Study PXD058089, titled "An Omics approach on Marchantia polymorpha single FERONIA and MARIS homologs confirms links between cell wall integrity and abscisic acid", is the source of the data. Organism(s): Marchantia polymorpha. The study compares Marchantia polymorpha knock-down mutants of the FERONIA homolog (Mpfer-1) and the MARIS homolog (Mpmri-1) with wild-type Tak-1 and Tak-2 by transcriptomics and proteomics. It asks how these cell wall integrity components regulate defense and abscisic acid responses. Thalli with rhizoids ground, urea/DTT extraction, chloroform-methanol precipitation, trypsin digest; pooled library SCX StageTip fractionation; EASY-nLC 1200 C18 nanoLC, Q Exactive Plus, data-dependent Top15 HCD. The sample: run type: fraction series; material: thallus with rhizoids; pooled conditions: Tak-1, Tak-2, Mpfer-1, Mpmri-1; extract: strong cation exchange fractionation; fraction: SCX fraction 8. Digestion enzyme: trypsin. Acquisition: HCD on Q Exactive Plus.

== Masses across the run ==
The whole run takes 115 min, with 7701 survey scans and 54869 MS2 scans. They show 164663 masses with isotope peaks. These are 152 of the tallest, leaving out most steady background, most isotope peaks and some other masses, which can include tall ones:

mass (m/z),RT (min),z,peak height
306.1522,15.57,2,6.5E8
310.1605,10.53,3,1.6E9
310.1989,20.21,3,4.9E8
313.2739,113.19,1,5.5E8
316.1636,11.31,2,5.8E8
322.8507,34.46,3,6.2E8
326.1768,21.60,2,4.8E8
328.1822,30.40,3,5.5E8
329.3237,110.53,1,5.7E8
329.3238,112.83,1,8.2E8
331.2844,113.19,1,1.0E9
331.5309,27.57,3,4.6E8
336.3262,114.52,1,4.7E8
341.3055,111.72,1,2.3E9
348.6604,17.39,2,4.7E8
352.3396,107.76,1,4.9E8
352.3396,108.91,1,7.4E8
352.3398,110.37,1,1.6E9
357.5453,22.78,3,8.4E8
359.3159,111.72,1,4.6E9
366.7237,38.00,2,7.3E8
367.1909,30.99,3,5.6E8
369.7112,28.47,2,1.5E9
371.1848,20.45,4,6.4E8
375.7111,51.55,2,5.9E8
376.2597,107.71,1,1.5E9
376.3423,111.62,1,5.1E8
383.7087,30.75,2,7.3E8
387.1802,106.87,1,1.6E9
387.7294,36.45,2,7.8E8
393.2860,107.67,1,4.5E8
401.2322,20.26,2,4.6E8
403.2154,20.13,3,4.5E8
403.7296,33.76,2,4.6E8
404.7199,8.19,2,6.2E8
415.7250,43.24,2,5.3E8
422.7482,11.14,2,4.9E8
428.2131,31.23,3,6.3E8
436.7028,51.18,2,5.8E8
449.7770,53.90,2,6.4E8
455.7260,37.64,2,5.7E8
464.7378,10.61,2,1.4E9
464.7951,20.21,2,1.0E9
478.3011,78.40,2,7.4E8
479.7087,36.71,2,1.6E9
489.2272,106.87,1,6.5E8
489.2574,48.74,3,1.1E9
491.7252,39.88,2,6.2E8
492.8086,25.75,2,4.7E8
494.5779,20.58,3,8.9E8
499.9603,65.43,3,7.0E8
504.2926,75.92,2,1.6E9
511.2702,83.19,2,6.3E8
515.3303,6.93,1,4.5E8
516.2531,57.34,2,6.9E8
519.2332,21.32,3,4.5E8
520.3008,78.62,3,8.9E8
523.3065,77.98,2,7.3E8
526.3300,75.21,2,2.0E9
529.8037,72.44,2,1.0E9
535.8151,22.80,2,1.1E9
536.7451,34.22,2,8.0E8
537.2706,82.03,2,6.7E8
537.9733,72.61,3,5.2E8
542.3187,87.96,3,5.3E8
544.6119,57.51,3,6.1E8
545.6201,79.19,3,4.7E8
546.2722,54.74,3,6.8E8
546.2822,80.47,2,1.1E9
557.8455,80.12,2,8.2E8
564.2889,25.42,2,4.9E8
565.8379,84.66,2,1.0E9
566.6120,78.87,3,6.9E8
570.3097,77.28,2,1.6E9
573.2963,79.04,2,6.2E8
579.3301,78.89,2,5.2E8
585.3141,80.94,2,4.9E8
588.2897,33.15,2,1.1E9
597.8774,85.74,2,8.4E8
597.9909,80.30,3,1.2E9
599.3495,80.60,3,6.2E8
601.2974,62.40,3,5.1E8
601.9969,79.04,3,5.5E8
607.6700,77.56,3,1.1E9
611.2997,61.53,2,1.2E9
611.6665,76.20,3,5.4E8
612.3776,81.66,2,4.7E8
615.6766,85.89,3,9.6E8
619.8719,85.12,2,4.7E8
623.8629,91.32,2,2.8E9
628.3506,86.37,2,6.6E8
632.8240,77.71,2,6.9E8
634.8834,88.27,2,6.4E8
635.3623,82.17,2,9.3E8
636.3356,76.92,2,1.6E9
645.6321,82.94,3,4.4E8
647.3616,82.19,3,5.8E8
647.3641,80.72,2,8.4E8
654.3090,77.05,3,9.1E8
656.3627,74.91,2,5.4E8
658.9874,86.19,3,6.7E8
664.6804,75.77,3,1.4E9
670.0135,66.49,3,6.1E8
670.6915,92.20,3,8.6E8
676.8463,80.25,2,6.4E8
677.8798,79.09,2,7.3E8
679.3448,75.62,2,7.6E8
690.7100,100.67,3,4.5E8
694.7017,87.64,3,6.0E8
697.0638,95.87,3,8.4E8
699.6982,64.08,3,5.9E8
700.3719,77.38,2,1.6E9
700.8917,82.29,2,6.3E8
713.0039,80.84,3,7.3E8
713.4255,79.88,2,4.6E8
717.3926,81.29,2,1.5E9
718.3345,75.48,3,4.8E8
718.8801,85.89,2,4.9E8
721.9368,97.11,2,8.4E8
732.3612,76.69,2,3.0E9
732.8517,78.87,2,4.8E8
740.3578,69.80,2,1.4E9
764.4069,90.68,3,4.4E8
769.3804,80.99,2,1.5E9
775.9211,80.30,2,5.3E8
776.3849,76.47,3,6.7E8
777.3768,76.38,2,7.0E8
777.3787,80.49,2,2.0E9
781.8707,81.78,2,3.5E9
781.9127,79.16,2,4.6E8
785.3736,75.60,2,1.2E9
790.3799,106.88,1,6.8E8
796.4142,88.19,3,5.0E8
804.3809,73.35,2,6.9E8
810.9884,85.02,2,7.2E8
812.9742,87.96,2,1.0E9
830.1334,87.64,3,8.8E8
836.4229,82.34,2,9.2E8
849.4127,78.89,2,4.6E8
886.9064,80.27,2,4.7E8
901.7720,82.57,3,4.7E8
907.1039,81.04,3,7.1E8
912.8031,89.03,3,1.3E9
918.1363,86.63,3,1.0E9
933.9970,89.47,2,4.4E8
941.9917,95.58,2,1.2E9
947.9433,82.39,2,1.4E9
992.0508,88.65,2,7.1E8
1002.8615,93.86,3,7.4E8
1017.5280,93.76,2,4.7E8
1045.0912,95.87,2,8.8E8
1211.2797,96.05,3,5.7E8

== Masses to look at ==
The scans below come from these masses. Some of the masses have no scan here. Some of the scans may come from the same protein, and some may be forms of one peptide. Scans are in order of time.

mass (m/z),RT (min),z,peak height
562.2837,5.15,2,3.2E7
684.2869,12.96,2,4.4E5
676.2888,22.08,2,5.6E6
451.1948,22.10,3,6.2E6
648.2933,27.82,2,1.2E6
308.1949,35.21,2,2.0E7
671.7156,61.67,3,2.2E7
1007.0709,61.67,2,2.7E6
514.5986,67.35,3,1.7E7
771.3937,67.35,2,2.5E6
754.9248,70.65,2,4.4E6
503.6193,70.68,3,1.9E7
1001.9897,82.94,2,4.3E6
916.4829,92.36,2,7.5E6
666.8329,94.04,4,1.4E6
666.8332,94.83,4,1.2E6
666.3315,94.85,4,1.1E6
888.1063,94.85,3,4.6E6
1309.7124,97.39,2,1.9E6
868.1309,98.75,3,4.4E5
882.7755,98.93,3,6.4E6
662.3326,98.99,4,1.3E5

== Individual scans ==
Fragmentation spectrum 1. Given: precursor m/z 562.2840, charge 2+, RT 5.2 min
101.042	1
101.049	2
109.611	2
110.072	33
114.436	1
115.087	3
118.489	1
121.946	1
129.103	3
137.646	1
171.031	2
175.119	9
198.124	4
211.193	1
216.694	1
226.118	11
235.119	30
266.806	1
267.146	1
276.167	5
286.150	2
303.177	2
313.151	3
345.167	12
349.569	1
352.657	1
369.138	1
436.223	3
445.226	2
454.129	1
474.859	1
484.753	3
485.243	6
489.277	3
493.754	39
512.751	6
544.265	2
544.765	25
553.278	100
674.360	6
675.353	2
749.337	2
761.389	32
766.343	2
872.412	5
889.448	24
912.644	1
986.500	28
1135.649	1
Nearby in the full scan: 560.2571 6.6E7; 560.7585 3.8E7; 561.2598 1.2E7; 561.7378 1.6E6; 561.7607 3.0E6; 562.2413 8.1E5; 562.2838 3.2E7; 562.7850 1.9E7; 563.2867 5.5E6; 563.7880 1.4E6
Marked peaks: 175.119 -> y1+ +R, 303.177 -> y2+ +Q, 489.277 -> y4+ +SV, 674.360 -> y6+ +GQ, 761.389 -> y7+ +S, 889.448 -> y8+ +Q, 445.226 -> y8++, 986.500 -> y9+ +P, 493.754 -> y9++, 235.119 -> b2+ +HP, 286.150 -> y2-NH3+, 436.223 -> y8-H2O++, 484.753 -> y9-H2O++, 485.243 -> y9-NH3++, 345.167 -> b3-H2O+, 352.657 -> b7-H2O++, 553.278 -> p-H2O++, 198.124 -> internal-PQ-CO, 226.118 -> internal-PQ, 313.151 -> internal-PQS, 110.072 -> imm. H
Candidates:
- HPQSGQSVQR (confidence 99%)
Source protein: 2-isopropylmalate synthase (AXG93_1200s1730, A0A176WL07)

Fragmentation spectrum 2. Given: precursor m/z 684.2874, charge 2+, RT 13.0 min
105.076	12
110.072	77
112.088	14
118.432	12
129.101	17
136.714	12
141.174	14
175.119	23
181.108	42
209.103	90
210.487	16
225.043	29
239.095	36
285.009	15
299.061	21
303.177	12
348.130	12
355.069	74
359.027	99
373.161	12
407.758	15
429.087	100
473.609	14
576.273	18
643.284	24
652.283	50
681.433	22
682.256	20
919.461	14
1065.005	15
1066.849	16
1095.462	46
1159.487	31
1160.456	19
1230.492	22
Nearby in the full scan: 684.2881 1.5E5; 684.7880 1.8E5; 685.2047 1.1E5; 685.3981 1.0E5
Marked peaks: 175.119 -> y1+ +R, 303.177 -> y3+ +AG, 576.273 -> y6+ +GSE, 209.103 -> b2+ +HA, 1095.462 -> y11-CH4SO+, 181.108 -> a2+, 652.283 -> p-CH4SO++, 110.072 -> imm. H, 112.088 -> imm. R-NH3
Candidates:
- HAASDM[Oxidation]YGSEAGR (confidence 90%)
Source protein: CBS domain-containing protein (AXG93_2079s1210, A0A176VTJ3)

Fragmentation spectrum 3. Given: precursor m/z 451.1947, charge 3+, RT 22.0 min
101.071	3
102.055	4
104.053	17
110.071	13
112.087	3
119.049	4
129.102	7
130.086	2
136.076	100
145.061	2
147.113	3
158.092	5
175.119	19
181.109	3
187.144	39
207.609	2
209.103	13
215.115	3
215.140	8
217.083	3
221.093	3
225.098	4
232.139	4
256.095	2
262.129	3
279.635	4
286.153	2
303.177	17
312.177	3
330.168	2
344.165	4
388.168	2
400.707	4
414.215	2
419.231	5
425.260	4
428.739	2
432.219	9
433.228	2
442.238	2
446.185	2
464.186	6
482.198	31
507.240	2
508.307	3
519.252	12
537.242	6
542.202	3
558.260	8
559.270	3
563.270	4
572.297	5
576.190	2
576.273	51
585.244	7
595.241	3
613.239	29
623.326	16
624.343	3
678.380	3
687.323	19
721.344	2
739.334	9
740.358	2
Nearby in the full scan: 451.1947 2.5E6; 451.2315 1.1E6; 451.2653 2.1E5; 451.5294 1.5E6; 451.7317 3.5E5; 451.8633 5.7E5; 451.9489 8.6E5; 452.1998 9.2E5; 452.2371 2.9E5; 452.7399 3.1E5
Against scan 2, this peptide measures about 16.00 Da lighter. Shared peaks include that scan's b2+, y1+, y3+ and y6+.
Marked peaks: 175.119 -> y1+ +R, 232.139 -> y2+ +G, 303.177 -> y3+ +A, 432.219 -> y4+ +E, 519.252 -> y5+ +S, 576.273 -> y6+ +G, 739.334 -> y7+ +Y, 209.103 -> b2+ +HA, 482.198 -> b5+ +ASD, 613.239 -> b6+ +M, 158.092 -> y1-NH3+, 215.115 -> y2-NH3+, 286.153 -> y3-NH3+, 207.609 -> y4-H2O++, 558.260 -> y6-H2O+, 279.635 -> y6-H2O++, 262.129 -> b3-H2O+, 464.186 -> b5-H2O+, 181.109 -> a2+, 585.244 -> a6+, 145.061 -> internal-GS, 217.083 -> internal-SE, 221.093 -> internal-YG, 102.055 -> imm. E, 104.053 -> imm. M, 110.071 -> imm. H, 112.087 -> imm. R-NH3, 136.076 -> imm. Y
Candidates:
- HAASDMYGSEAGR (confidence 99%)
Source protein: CBS domain-containing protein (AXG93_2079s1210, A0A176VTJ3)

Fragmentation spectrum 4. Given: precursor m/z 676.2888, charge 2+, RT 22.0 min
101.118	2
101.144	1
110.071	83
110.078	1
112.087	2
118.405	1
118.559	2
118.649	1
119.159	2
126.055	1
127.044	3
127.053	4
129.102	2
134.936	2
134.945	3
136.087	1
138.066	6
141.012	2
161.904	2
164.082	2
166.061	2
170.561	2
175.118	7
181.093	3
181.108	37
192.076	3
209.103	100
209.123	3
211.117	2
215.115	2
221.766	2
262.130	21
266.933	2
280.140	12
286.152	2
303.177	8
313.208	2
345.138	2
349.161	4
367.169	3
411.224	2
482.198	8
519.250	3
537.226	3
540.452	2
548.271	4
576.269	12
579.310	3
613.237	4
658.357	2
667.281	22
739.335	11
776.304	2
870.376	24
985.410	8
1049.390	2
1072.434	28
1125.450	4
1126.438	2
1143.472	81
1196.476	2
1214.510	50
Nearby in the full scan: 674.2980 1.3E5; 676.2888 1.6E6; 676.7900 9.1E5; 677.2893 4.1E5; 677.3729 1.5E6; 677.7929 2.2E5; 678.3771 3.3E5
The same neutral mass as scan 3, at another charge and at about the same time. The peaks in common include scan 3's b2+, b5+, b6+, y1+, y3+, y5+, y6+ and y7+.
Marked peaks: 175.118 -> y1+ +R, 303.177 -> y3+ +AG, 519.250 -> y5+ +SE, 576.269 -> y6+ +G, 739.335 -> y7+ +Y, 870.376 -> y8+ +M, 985.410 -> y9+ +D, 1072.434 -> y10+ +S, 1143.472 -> y11+ +A, 1214.510 -> y12+ +A, 209.103 -> b2+ +HA, 280.140 -> b3+ +A, 367.169 -> b4+ +S, 482.198 -> b5+ +D, 613.237 -> b6+ +M, 776.304 -> b7+ +Y, 1049.390 -> b10+ +GSE, 215.115 -> y2-NH3+, 286.152 -> y3-NH3+, 1125.450 -> y11-H2O+, 1126.438 -> y11-NH3+, 262.130 -> b3-H2O+, 349.161 -> b4-H2O+, 181.108 -> a2+, 667.281 -> p-H2O++, 345.138 -> internal-AASD, 110.071 -> imm. H, 112.087 -> imm. R-NH3
Candidates:
- HAASDMYGSEAGR (confidence 99%)
Source protein: CBS domain-containing protein (AXG93_2079s1210, A0A176VTJ3)

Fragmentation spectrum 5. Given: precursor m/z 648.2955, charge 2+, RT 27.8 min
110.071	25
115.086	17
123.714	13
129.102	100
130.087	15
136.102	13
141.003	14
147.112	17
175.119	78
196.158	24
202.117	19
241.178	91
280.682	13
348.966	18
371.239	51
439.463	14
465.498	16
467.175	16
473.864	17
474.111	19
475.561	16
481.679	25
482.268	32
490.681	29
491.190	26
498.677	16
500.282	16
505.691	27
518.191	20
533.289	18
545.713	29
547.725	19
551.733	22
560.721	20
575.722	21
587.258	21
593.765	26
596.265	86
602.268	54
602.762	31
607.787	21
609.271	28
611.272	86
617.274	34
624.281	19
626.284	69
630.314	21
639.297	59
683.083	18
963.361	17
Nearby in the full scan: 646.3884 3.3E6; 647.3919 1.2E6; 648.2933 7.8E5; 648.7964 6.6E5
Marked peaks: none
Candidates: no reliable match

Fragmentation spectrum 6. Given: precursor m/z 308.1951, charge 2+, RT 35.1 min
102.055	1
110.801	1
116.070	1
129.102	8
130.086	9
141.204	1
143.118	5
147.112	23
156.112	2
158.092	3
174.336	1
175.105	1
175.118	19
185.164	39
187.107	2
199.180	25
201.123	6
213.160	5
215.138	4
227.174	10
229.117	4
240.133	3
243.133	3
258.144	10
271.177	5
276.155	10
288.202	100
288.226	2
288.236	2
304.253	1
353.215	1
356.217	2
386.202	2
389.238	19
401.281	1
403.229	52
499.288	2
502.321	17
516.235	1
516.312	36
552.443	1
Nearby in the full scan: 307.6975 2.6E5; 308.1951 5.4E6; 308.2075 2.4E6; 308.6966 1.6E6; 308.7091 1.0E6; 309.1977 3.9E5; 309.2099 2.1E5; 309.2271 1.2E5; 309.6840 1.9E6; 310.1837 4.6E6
Marked peaks: 147.112 -> y1+ +K, 403.229 -> y5+, 516.312 -> y6+ +I, 213.160 -> b2+ +VI, 129.102 -> y1-H2O+, 130.086 -> y1-NH3+, 187.107 -> y2-NH3+, 258.144 -> y3-NH3+, 386.202 -> y5-NH3+, 499.288 -> y6-NH3+, 185.164 -> a2+
Candidates:
- VIGAAGK (confidence 40%)
- anything else (confidence 60%)
Source protein: F-box domain-containing protein (Mp_7g15500, A0AAF6BZZ3), if the peptide is right

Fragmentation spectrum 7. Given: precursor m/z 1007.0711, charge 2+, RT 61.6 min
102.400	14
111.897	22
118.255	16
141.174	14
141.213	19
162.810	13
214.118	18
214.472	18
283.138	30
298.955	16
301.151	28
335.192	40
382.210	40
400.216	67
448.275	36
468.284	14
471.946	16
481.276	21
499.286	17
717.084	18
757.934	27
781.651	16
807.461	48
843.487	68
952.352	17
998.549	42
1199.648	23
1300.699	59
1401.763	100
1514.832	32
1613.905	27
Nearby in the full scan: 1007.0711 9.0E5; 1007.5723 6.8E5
Marked peaks: 335.192 -> y3+ +TSK, 448.275 -> y4+ +L, 843.487 -> y8+, 1300.699 -> y12+, 1401.763 -> y13+ +T, 1514.832 -> y14+ +I, 757.934 -> y14++, 1613.905 -> y15+ +V, 807.461 -> y15++, 214.118 -> b2+ +VN, 301.151 -> b3+ +S, 400.216 -> b4+ +V, 499.286 -> b5+ +V, 283.138 -> b3-H2O+, 382.210 -> b4-H2O+, 481.276 -> b5-H2O+, 998.549 -> p-NH3++
Candidates:
- VNSVVITTNNKPQGILTSK (confidence 99%)
Source protein: CBS domain-containing protein (AXG93_2079s1210, A0A176VTJ3)

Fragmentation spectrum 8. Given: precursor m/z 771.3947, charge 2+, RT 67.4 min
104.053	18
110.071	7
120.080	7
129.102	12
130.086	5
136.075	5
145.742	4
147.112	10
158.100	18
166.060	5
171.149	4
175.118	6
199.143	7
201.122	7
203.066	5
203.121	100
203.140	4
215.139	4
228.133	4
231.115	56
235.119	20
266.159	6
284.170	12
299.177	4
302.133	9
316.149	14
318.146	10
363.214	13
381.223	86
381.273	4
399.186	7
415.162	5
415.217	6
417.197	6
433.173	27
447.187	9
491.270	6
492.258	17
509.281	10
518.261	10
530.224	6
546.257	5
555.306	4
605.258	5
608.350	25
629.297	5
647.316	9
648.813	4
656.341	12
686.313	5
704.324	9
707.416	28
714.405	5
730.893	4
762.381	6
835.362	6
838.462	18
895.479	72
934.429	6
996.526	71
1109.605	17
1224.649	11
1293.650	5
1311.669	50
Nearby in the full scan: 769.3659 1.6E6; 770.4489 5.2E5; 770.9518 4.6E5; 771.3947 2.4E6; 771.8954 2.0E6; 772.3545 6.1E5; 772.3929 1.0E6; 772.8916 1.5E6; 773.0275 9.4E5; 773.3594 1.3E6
Marked peaks: 147.112 -> y1+ +K, 284.170 -> y2+ +H, 381.223 -> y3+ +P, 509.281 -> y4+ +Q, 608.350 -> y5+ +V, 707.416 -> y6+ +V, 838.462 -> y7+ +M, 895.479 -> y8+ +G, 996.526 -> y9+ +T, 1109.605 -> y10+ +L, 555.306 -> y10++, 1224.649 -> y11+ +D, 1311.669 -> y12+ +S, 656.341 -> y12++, 231.115 -> b2+ +MV, 318.146 -> b3+ +S, 433.173 -> b4+ +D, 546.257 -> b5+ +L, 704.324 -> b7+ +TG, 835.362 -> b8+ +M, 934.429 -> b9+ +V, 129.102 -> y1-H2O+, 130.086 -> y1-NH3+, 266.159 -> y2-H2O+, 363.214 -> y3-H2O+, 491.270 -> y4-H2O+, 492.258 -> y4-NH3+, 1293.650 -> y12-H2O+, 415.162 -> b4-H2O+, 629.297 -> b6-H2O+, 686.313 -> b7-H2O+, 203.121 -> a2+, 518.261 -> a5+, 762.381 -> p-H2O++, 171.149 -> internal-VV-CO, 199.143 -> internal-VV, 203.066 -> internal-SD, 215.139 -> internal-LT, 228.133 -> internal-VQ, 235.119 -> internal-PH, 302.133 -> internal-VSD, 316.149 -> internal-SDL, 415.217 -> internal-VSDL, 417.197 -> internal-SDLT, 104.053 -> imm. M, 110.071 -> imm. H
Candidates:
- MVSDLTGMVVQPHK (confidence 99%)
Source protein: 2-isopropylmalate synthase (AXG93_1200s1730, A0A176WL07)

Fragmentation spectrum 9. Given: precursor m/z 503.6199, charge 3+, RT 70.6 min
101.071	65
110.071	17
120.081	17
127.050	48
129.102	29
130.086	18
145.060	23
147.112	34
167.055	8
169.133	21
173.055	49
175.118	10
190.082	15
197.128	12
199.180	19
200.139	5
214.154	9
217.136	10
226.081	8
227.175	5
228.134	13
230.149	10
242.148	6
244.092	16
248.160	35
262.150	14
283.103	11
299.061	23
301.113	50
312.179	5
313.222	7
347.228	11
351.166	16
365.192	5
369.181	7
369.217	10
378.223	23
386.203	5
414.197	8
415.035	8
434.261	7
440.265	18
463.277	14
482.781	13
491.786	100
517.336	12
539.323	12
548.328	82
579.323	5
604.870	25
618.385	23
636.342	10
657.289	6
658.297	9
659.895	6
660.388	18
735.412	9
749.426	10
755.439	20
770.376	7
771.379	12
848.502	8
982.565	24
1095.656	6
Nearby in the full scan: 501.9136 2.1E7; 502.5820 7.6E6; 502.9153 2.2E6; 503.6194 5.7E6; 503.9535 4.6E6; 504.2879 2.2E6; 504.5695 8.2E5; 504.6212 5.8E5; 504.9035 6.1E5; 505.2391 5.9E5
Marked peaks: 147.112 -> y1+ +K, 248.160 -> y2+ +T, 347.228 -> y3+ +V, 517.336 -> y5+ +GI, 618.385 -> y6+ +T, 755.439 -> y7+ +H, 378.223 -> y7++, 463.277 -> y9++ +GL, 982.565 -> y10+ +G, 491.786 -> y10++, 1095.656 -> y11+ +L, 548.328 -> y11++, 604.870 -> y12++ +L, 173.055 -> b2+ +GD, 301.113 -> b3+ +Q, 414.197 -> b4+ +L, 129.102 -> y1-H2O+, 130.086 -> y1-NH3+, 230.149 -> y2-H2O+, 369.217 -> y7-H2O++, 482.781 -> y10-H2O++, 539.323 -> y11-H2O++, 659.895 -> y13-H2O++, 660.388 -> y13-NH3++, 283.103 -> b3-H2O+, 145.060 -> a2+, 386.203 -> a4+, 199.180 -> internal-LL-CO, 214.154 -> internal-QL-CO, 227.175 -> internal-LL, 228.134 -> internal-LGG, 242.148 -> internal-QL, 244.092 -> internal-DQ, 365.192 -> internal-GGLH, 101.071 -> imm. Q, 110.071 -> imm. H
Candidates:
- GDQLLGGLHTGIVTK (confidence 99%)
Source protein: 2-isopropylmalate synthase (AXG93_1200s1730, A0A176WL07)

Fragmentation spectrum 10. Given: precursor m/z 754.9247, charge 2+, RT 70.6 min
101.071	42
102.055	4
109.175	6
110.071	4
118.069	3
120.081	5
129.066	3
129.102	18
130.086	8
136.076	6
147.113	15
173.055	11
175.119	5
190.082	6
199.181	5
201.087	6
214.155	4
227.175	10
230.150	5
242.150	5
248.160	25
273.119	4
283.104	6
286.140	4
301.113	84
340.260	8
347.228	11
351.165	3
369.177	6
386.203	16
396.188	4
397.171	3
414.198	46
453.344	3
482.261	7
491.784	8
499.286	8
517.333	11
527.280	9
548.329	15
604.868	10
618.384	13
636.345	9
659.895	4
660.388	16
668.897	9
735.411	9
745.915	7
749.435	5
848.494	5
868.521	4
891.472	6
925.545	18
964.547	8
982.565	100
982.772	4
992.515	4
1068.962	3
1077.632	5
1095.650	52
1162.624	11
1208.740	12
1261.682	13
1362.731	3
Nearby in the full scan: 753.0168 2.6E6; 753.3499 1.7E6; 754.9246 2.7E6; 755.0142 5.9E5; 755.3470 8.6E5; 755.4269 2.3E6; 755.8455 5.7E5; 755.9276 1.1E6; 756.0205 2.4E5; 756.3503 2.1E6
The same neutral mass as scan 9, in a different charge state and at about the same time. The peaks in common include scan 9's y3+, y5+, y6+, y10+, y10++, y11+, y11++ and y12++.
Marked peaks: 147.113 -> y1+ +K, 248.160 -> y2+ +T, 347.228 -> y3+ +V, 517.333 -> y5+ +GI, 618.384 -> y6+ +T, 868.521 -> y8+ +LH, 925.545 -> y9+ +G, 982.565 -> y10+ +G, 491.784 -> y10++, 1095.650 -> y11+ +L, 548.329 -> y11++, 1208.740 -> y12+ +L, 604.868 -> y12++, 668.897 -> y13++ +Q, 173.055 -> b2+ +GD, 301.113 -> b3+ +Q, 414.198 -> b4+ +L, 527.280 -> b5+ +L, 891.472 -> b9+, 992.515 -> b10+ +T, 1162.624 -> b12+ +GI, 1261.682 -> b13+ +V, 1362.731 -> b14+ +T, 129.102 -> y1-H2O+, 130.086 -> y1-NH3+, 230.150 -> y2-H2O+, 964.547 -> y10-H2O+, 1077.632 -> y11-H2O+, 659.895 -> y13-H2O++, 660.388 -> y13-NH3++, 283.104 -> b3-H2O+, 396.188 -> b4-H2O+, 397.171 -> b4-NH3+, 273.119 -> a3+, 386.203 -> a4+, 499.286 -> a5+, 745.915 -> p-H2O++, 199.181 -> internal-LL-CO, 214.155 -> internal-QL-CO, 227.175 -> internal-LL, 242.150 -> internal-QL, 101.071 -> imm. Q, 110.071 -> imm. H
Candidates:
- GDQLLGGLHTGIVTK (confidence 99%)
Source protein: 2-isopropylmalate synthase (AXG93_1200s1730, A0A176WL07)

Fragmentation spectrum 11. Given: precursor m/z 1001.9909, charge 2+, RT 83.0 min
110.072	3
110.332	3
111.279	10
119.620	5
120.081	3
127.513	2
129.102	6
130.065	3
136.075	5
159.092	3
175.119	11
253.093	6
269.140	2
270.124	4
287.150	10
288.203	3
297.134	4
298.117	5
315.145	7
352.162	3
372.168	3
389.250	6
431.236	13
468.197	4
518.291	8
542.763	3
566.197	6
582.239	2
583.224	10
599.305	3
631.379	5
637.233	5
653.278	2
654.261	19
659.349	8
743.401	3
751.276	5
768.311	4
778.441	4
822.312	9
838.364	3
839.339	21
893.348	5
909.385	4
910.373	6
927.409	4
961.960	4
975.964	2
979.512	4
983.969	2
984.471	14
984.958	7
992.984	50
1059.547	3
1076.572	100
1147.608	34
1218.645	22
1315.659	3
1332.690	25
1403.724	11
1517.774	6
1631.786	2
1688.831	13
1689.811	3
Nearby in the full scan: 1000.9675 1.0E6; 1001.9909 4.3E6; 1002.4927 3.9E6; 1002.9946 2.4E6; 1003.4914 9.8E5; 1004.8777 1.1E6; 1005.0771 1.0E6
Marked peaks: 175.119 -> y1+ +R, 288.203 -> y2+ +L, 389.250 -> y3+ +T, 518.291 -> y4+ +E, 631.379 -> y5+ +I, 778.441 -> y6+ +F, 979.512 -> y8+ +SN, 1076.572 -> y9+ +P, 1147.608 -> y10+ +A, 1218.645 -> y11+ +A, 1332.690 -> y12+ +N, 1403.724 -> y13+ +A, 1517.774 -> y14+ +N, 1688.831 -> y16+ +GN, 315.145 -> b2+ +QW, 372.168 -> b3+ +G, 927.409 -> b9+, 1059.547 -> y9-NH3+, 1315.659 -> y12-NH3+, 297.134 -> b2-H2O+, 298.117 -> b2-NH3+, 468.197 -> b4-H2O+, 582.239 -> b5-H2O+, 583.224 -> b5-NH3+, 653.278 -> b6-H2O+, 654.261 -> b6-NH3+, 768.311 -> b7-NH3+, 838.364 -> b8-H2O+, 839.339 -> b8-NH3+, 909.385 -> b9-H2O+, 910.373 -> b9-NH3+, 287.150 -> a2+, 992.984 -> p-H2O++, 120.081 -> imm. F, 159.092 -> imm. W
Candidates:
- QWGNNANAAPSNFIETLR (confidence 99%)
Source protein: CBS domain-containing protein (AXG93_2079s1210, A0A176VTJ3)

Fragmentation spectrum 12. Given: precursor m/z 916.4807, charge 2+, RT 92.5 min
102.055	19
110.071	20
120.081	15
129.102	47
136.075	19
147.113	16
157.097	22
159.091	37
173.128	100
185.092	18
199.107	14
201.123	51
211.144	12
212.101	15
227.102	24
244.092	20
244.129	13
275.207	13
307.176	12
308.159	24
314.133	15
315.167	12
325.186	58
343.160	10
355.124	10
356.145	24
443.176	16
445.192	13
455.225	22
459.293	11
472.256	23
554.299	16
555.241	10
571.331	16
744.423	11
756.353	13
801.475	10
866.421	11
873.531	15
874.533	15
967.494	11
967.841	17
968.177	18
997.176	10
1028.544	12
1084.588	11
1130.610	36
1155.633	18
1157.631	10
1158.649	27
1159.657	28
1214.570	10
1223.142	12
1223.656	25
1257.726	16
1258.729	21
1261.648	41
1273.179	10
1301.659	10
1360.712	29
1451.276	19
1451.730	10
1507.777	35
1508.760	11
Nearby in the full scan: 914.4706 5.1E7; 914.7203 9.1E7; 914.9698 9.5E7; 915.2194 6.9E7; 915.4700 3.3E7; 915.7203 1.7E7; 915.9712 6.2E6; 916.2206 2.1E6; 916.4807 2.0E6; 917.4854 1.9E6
Marked peaks: 147.113 -> y1+ +K, 459.293 -> y4+ +ALQ, 744.423 -> y7+ +AVD, 1130.610 -> y11+, 1261.648 -> y12+ +M, 1360.712 -> y13+ +V, 1507.777 -> y14+ +F, 212.101 -> b2+ +NP, 325.186 -> b3+ +I, 472.256 -> b4+ +F, 571.331 -> b5+ +V, 129.102 -> y1-H2O+, 307.176 -> b3-H2O+, 308.159 -> b3-NH3+, 455.225 -> b4-NH3+, 554.299 -> b5-NH3+, 120.081 -> imm. F
Candidates:
- NPIFVMGDTLAVDALQK (confidence 99%)
Source protein: CBS domain-containing protein (AXG93_2079s1210, A0A176VTJ3)

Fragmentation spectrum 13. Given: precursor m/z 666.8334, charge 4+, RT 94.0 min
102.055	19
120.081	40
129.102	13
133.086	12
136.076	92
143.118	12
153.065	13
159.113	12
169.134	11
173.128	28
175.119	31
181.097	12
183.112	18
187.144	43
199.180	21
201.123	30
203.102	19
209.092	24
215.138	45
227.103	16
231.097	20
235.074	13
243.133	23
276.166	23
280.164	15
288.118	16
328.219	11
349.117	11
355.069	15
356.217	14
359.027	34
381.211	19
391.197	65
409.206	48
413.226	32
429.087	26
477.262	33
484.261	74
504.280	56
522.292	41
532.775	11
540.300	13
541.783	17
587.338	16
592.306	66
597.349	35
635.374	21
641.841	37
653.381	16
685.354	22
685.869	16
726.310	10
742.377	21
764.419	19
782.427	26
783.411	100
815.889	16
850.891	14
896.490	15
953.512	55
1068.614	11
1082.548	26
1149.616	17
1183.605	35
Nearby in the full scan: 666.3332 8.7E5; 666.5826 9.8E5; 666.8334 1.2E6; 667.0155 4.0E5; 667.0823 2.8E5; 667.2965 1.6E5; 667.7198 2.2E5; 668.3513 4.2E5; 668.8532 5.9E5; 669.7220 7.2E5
Marked peaks: 175.119 -> y1+ +R, 276.166 -> y2+ +T, 413.226 -> y3+ +H, 484.261 -> y4+ +A, 597.349 -> y5+ +I, 783.411 -> y7+ +DA, 896.490 -> y8+ +I, 953.512 -> y9+ +G, 477.262 -> y9++, 1082.548 -> y10+ +E, 541.783 -> y10++, 1183.605 -> y11+ +T, 592.306 -> y11++, 641.841 -> y12++ +V, 685.354 -> y13++ +S, 742.377 -> y14++ +N, 815.889 -> y15++ +M[Oxidation], 227.103 -> b2+ +EP, 540.300 -> b5+ +VTL, 653.381 -> b6+ +L, 782.427 -> b7+ +E, 532.775 -> y10-H2O++, 850.891 -> y16-NH3++, 209.092 -> b2-H2O+, 409.206 -> b4-H2O+, 522.292 -> b5-H2O+, 635.374 -> b6-H2O+, 764.419 -> b7-H2O+, 102.055 -> a1+, 173.128 -> internal-VT-CO, 183.112 -> internal-VT-H2O, 187.144 -> internal-TL-CO, 201.123 -> internal-VT, 203.102 -> internal-TE-CO, 215.138 -> internal-TL, 231.097 -> internal-TE, 235.074 -> internal-SM[Oxidation], 243.133 -> internal-LE, 288.118 -> internal-TEG, 349.117 -> internal-SM[Oxidation]N, 356.217 -> internal-LLE, 136.076 -> imm. Y
Candidates:
- EPVTLLEYSM[Oxidation]NSVTEGIDAIAHTR picked at isotope +2 (confidence 99%)
Source protein: 2-isopropylmalate synthase (AXG93_1200s1730, A0A176WL07)

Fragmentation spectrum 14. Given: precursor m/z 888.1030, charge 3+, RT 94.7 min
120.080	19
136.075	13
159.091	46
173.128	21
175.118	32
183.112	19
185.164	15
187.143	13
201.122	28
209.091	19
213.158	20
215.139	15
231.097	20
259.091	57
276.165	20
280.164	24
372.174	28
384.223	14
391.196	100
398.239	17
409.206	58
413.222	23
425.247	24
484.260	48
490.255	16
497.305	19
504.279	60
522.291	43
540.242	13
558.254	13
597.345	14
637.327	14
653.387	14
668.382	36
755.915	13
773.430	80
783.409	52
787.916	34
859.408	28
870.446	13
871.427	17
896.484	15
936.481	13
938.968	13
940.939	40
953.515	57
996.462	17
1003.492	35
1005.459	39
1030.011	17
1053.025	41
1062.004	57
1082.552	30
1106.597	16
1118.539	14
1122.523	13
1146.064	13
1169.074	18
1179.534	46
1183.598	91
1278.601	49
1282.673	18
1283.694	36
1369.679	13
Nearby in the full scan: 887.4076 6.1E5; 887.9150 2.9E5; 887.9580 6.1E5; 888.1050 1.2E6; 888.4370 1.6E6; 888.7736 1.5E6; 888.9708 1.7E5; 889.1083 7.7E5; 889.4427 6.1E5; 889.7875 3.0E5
Marked peaks: 175.118 -> y1+ +R, 276.165 -> y2+ +T, 413.222 -> y3+ +H, 484.260 -> y4+ +A, 597.345 -> y5+ +I, 668.382 -> y6+ +A, 783.409 -> y7+ +D, 896.484 -> y8+ +I, 953.515 -> y9+ +G, 1082.552 -> y10+ +E, 1183.598 -> y11+ +T, 1282.673 -> y12+ +V, 1369.679 -> y13+ +S, 859.408 -> y16++ +SM[Oxidation]N, 940.939 -> y17++ +Y, 1005.459 -> y18++ +E, 1062.004 -> y19++ +L, 1118.539 -> y20++ +L, 1169.074 -> y21++ +T, 653.387 -> b6+, 936.481 -> y9-NH3+, 996.462 -> y18-H2O++, 209.091 -> b2-H2O+, 409.206 -> b4-H2O+, 522.291 -> b5-H2O+, 173.128 -> internal-VT-CO, 183.112 -> internal-VT-H2O, 187.143 -> internal-TL-CO, 201.122 -> internal-VT, 215.139 -> internal-TL, 231.097 -> internal-TE, 136.075 -> imm. Y
Candidates:
- EPVTLLEYSM[Oxidation]NSVTEGIDAIAHTR (confidence 99%)
Source protein: 2-isopropylmalate synthase (AXG93_1200s1730, A0A176WL07)

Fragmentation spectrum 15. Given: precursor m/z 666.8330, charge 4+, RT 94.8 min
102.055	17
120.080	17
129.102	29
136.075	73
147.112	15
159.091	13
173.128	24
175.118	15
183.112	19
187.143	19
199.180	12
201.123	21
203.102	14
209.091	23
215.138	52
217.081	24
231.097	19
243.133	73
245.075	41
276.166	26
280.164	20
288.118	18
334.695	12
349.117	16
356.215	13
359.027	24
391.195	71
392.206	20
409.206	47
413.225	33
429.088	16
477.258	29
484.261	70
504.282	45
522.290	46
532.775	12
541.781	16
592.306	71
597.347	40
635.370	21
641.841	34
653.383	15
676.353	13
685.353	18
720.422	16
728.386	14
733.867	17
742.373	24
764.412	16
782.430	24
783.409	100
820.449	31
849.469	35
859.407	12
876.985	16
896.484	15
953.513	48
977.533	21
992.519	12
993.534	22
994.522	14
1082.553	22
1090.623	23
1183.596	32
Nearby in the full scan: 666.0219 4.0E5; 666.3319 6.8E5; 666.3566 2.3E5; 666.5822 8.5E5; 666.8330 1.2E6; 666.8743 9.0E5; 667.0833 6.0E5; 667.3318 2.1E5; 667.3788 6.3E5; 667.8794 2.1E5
Marked peaks: 175.118 -> y1+ +R, 276.166 -> y2+ +T, 413.225 -> y3+ +H, 484.261 -> y4+ +A, 597.347 -> y5+ +I, 334.695 -> y6++ +A, 783.409 -> y7+ +D, 392.206 -> y7++, 896.484 -> y8+ +I, 953.513 -> y9+ +G, 477.258 -> y9++, 1082.553 -> y10+ +E, 541.781 -> y10++, 1183.596 -> y11+ +T, 592.306 -> y11++, 641.841 -> y12++ +V, 685.353 -> y13++ +S, 742.373 -> y14++ +N, 859.407 -> y16++ +SM[Oxidation], 653.383 -> b6+, 782.430 -> b7+ +E, 532.775 -> y10-H2O++, 676.353 -> y13-H2O++, 733.867 -> y14-NH3++, 209.091 -> b2-H2O+, 409.206 -> b4-H2O+, 522.290 -> b5-H2O+, 635.370 -> b6-H2O+, 764.412 -> b7-H2O+, 102.055 -> a1+, 173.128 -> internal-VT-CO, 183.112 -> internal-VT-H2O, 187.143 -> internal-TL-CO, 201.123 -> internal-VT, 203.102 -> internal-TE-CO, 215.138 -> internal-TL, 231.097 -> internal-TE, 243.133 -> internal-LE, 288.118 -> internal-TEG, 349.117 -> internal-SM[Oxidation]N, 356.215 -> internal-LLE, 136.075 -> imm. Y
Candidates:
- EPVTLLEYSM[Oxidation]NSVTEGIDAIAHTR picked at isotope +2 (confidence 99%)
Source protein: 2-isopropylmalate synthase (AXG93_1200s1730, A0A176WL07)

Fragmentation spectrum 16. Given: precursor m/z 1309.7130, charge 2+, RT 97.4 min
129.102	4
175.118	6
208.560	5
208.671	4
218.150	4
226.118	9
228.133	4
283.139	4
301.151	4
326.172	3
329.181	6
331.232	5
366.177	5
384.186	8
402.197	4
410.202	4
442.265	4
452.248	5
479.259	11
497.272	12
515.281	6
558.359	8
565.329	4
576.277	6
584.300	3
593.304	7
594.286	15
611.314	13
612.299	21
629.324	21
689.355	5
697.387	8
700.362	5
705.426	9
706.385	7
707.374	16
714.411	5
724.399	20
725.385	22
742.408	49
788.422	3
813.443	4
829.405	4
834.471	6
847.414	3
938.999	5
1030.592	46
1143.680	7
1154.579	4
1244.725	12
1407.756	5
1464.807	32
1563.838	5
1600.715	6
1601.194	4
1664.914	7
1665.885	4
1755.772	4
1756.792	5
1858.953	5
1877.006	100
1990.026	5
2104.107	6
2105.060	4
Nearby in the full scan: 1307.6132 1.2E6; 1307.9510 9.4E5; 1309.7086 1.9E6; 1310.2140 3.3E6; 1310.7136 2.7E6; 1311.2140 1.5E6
Marked peaks: 218.150 -> y2+ +AK, 331.232 -> y3+ +I, 558.359 -> y6+ +GGL, 705.426 -> y7+ +F, 834.471 -> y8+ +E, 1030.592 -> y10+ +PV, 1143.680 -> y11+ +L, 1244.725 -> y12+ +T, 1464.807 -> y14+ +GY, 1664.914 -> y16+ +TV, 1877.006 -> y18+ +PD, 938.999 -> y18++, 2104.107 -> y20+ +NI, 301.151 -> b4+, 402.197 -> b5+ +T, 515.281 -> b6+ +L, 629.324 -> b7+ +N, 742.408 -> b8+ +I, 129.102 -> y1-H2O+, 283.139 -> b4-H2O+, 384.186 -> b5-H2O+, 497.272 -> b6-H2O+, 611.314 -> b7-H2O+, 612.299 -> b7-NH3+, 724.399 -> b8-H2O+, 725.385 -> b8-NH3+, 714.411 -> a8+, 228.133 -> internal-LN, 326.172 -> internal-IPD, 329.181 -> internal-TLN, 442.265 -> internal-TLNI
Candidates:
- AGATTLNIPDTVGYTLPVEFGGLIAK (confidence 99%)
Source protein: 2-isopropylmalate synthase (AXG93_1200s1730, A0A176WL07)

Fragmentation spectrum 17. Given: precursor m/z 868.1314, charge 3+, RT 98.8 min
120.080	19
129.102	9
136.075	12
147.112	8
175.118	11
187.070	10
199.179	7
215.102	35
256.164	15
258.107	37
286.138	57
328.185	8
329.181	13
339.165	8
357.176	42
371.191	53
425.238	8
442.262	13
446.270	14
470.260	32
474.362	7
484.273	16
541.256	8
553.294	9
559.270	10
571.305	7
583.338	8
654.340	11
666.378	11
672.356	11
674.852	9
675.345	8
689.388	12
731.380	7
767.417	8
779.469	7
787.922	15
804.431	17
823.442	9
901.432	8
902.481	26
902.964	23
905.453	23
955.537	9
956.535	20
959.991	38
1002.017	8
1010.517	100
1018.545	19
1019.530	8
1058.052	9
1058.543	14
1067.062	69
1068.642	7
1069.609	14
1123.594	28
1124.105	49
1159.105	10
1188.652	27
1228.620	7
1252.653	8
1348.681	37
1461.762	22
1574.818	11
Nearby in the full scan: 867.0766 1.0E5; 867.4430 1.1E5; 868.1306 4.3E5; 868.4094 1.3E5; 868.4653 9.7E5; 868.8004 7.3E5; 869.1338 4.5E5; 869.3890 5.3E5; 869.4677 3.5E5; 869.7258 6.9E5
Marked peaks: 175.118 -> y1+ +R, 446.270 -> y4+ +VAT, 689.388 -> y6+ +KD, 804.431 -> y7+ +D, 905.453 -> y8+ +T, 1018.545 -> y9+ +I, 1188.652 -> y11+ +GI, 1348.681 -> y12+ +C[Carbamidomethyl], 674.852 -> y12++, 1461.762 -> y13+ +L, 731.380 -> y13++, 1574.818 -> y14+ +L, 787.922 -> y14++, 823.442 -> y15++ +A, 902.481 -> y17++ +AS, 959.991 -> y18++ +D, 1010.517 -> y19++ +T, 1067.062 -> y20++ +L, 1123.594 -> y21++ +L, 1159.105 -> y22++ +A, 215.102 -> b2+ +VD, 286.138 -> b3+ +A, 357.176 -> b4+ +A, 470.260 -> b5+ +L, 583.338 -> b6+ +L, 672.356 -> y6-NH3+, 1002.017 -> y19-NH3++, 1058.052 -> y20-H2O++, 1058.543 -> y20-NH3++, 339.165 -> b4-H2O+, 666.378 -> b7-H2O+, 329.181 -> a4+, 442.262 -> a5+, 187.070 -> internal-DA, 256.164 -> internal-AAL, 258.107 -> internal-DAA, 371.191 -> internal-DAAL
Candidates:
- VDAALLTDASALLC[Carbamidomethyl]GIITDKDVATR (confidence 99%)
Source protein: CBS domain-containing protein (AXG93_2079s1210, A0A176VTJ3)

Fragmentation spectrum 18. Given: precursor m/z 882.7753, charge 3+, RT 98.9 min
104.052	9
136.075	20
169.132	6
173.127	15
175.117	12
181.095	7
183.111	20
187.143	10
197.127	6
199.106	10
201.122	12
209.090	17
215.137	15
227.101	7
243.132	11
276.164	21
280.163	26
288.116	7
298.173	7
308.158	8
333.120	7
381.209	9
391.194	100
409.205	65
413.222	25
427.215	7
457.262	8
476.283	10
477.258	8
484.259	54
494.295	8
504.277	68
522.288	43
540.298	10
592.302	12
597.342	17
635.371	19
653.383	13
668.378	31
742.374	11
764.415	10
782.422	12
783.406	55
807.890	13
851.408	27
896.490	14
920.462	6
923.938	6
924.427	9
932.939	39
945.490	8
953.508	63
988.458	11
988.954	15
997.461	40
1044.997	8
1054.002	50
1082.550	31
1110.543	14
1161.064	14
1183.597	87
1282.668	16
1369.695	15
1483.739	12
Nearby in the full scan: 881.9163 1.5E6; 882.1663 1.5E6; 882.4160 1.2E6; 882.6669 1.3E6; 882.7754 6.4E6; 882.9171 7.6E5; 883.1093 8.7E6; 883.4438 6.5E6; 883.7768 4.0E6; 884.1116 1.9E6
Relative to scan 14, the neutral mass is about 15.98 Da lighter. The peaks in common include that scan's y6+, y7+, y8+, y9+, y10+, y11+, y12+ and y13+. Moved by the same mass, divided by the ion's charge: that scan's y16++ to 851.408, y17++ to 932.939, y18++ to 997.461, y19++ to 1054.002, y20++ to 1110.543.
Marked peaks: 175.117 -> y1+ +R, 276.164 -> y2+ +T, 413.222 -> y3+ +H, 484.259 -> y4+ +A, 597.342 -> y5+ +I, 668.378 -> y6+ +A, 783.406 -> y7+ +D, 896.490 -> y8+ +I, 953.508 -> y9+ +G, 477.258 -> y9++, 1082.550 -> y10+ +E, 1183.597 -> y11+ +T, 592.302 -> y11++, 1282.668 -> y12+ +V, 1369.695 -> y13+ +S, 1483.739 -> y14+ +N, 742.374 -> y14++, 807.890 -> y15++ +M, 851.408 -> y16++ +S, 932.939 -> y17++ +Y, 997.461 -> y18++ +E, 1054.002 -> y19++ +L, 1110.543 -> y20++ +L, 1161.064 -> y21++ +T, 227.101 -> b2+ +EP, 427.215 -> b4+ +VT, 540.298 -> b5+ +L, 653.383 -> b6+ +L, 782.422 -> b7+ +E, 945.490 -> b8+ +Y, 923.938 -> y17-H2O++, 924.427 -> y17-NH3++, 988.458 -> y18-H2O++, 988.954 -> y18-NH3++, 1044.997 -> y19-H2O++, 209.090 -> b2-H2O+, 308.158 -> b3-H2O+, 409.205 -> b4-H2O+, 522.288 -> b5-H2O+, 635.371 -> b6-H2O+, 764.415 -> b7-H2O+, 199.106 -> a2+, 298.173 -> a3+, 169.132 -> internal-PV-CO, 173.127 -> internal-VT-CO, 183.111 -> internal-VT-H2O, 187.143 -> internal-TL-CO, 197.127 -> internal-PV, 201.122 -> internal-VT, 215.137 -> internal-TL, 243.132 -> internal-LE, 288.116 -> internal-TEG, 333.120 -> internal-SMN, 457.262 -> internal-TLLE, 104.052 -> imm. M, 136.075 -> imm. Y
Candidates:
- EPVTLLEYSMNSVTEGIDAIAHTR (confidence 99%)
Source protein: 2-isopropylmalate synthase (AXG93_1200s1730, A0A176WL07)

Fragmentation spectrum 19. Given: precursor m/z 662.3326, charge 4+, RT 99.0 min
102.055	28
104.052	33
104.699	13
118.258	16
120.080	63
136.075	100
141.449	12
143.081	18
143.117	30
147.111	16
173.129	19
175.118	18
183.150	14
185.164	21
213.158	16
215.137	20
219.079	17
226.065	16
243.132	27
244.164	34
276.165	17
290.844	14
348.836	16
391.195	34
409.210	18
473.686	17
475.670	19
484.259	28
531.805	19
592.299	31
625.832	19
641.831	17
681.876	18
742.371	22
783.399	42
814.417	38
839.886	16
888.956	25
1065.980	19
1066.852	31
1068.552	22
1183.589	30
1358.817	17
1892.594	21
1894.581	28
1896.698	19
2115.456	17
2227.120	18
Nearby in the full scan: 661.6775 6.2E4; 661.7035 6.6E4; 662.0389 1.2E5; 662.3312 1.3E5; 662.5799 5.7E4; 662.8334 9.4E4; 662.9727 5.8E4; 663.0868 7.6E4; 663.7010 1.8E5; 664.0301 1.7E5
Same neutral mass as scan 18, in a different charge state and at about the same time. Shared peaks include scan 18's y1+, y2+, y4+, y7+, y11+, y11++ and y14++.
Marked peaks: 175.118 -> y1+ +R, 276.165 -> y2+ +T, 484.259 -> y4+ +AH, 783.399 -> y7+ +DAI, 1183.589 -> y11+, 592.299 -> y11++, 641.831 -> y12++ +V, 742.371 -> y14++ +NS, 409.210 -> b4-H2O+, 102.055 -> a1+, 104.052 -> imm. M, 136.075 -> imm. Y
Candidates:
- EPVTLLEYSMNSVTEGIDAIAHTR (confidence 90%)
Source protein: 2-isopropylmalate synthase (AXG93_1200s1730, A0A176WL07)

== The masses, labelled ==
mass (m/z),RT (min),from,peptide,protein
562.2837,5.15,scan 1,HPQSGQSVQR,2-isopropylmalate synthase (A0A176WL07)
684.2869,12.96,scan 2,HAASDM[Oxidation]YGSEAGR,CBS domain-containing protein (A0A176VTJ3)
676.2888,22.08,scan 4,HAASDMYGSEAGR,CBS domain-containing protein (A0A176VTJ3)
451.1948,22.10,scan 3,HAASDMYGSEAGR,CBS domain-containing protein (A0A176VTJ3)
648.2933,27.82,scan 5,unlabelled,-
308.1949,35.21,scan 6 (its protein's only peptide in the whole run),VIGAAGK (only a guess),"F-box domain-containing protein (A0AAF6BZZ3), if the peptide is right (rests on one peptide)"
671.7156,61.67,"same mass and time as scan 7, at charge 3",VNSVVITTNNKPQGILTSK,CBS domain-containing protein (A0A176VTJ3)
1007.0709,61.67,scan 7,VNSVVITTNNKPQGILTSK,CBS domain-containing protein (A0A176VTJ3)
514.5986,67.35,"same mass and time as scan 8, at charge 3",MVSDLTGMVVQPHK,2-isopropylmalate synthase (A0A176WL07)
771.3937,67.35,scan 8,MVSDLTGMVVQPHK,2-isopropylmalate synthase (A0A176WL07)
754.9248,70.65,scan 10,GDQLLGGLHTGIVTK,2-isopropylmalate synthase (A0A176WL07)
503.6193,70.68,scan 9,GDQLLGGLHTGIVTK,2-isopropylmalate synthase (A0A176WL07)
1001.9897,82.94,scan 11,QWGNNANAAPSNFIETLR,CBS domain-containing protein (A0A176VTJ3)
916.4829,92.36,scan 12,NPIFVMGDTLAVDALQK,CBS domain-containing protein (A0A176VTJ3)
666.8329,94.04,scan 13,EPVTLLEYSM[Oxidation]NSVTEGIDAIAHTR picked at isotope +2,2-isopropylmalate synthase (A0A176WL07)
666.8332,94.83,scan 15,EPVTLLEYSM[Oxidation]NSVTEGIDAIAHTR picked at isotope +2,2-isopropylmalate synthase (A0A176WL07)
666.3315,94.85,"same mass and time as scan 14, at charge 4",EPVTLLEYSM[Oxidation]NSVTEGIDAIAHTR,2-isopropylmalate synthase (A0A176WL07)
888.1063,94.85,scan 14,EPVTLLEYSM[Oxidation]NSVTEGIDAIAHTR,2-isopropylmalate synthase (A0A176WL07)
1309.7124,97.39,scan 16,AGATTLNIPDTVGYTLPVEFGGLIAK,2-isopropylmalate synthase (A0A176WL07)
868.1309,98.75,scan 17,VDAALLTDASALLC[Carbamidomethyl]GIITDKDVATR,CBS domain-containing protein (A0A176VTJ3)
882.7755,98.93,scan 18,EPVTLLEYSMNSVTEGIDAIAHTR,2-isopropylmalate synthase (A0A176WL07)
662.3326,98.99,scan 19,EPVTLLEYSMNSVTEGIDAIAHTR,2-isopropylmalate synthase (A0A176WL07)

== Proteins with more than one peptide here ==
- Scans 1, 8, 9, 10, 13, 14, 15, 16, 18 and 19: 5 peptides of 2-isopropylmalate synthase (AXG93_1200s1730, A0A176WL07). These scans cover residues 264-289, 355-369, 377-390, 550-573 and 586-595 of its 643 residues.
- Scans 2, 3, 4, 7, 11, 12 and 17: 5 peptides of CBS domain-containing protein (AXG93_2079s1210, A0A176VTJ3). These scans cover residues 87-111, 131-147, 201-218, 257-275 and 398-410 of its 575 residues.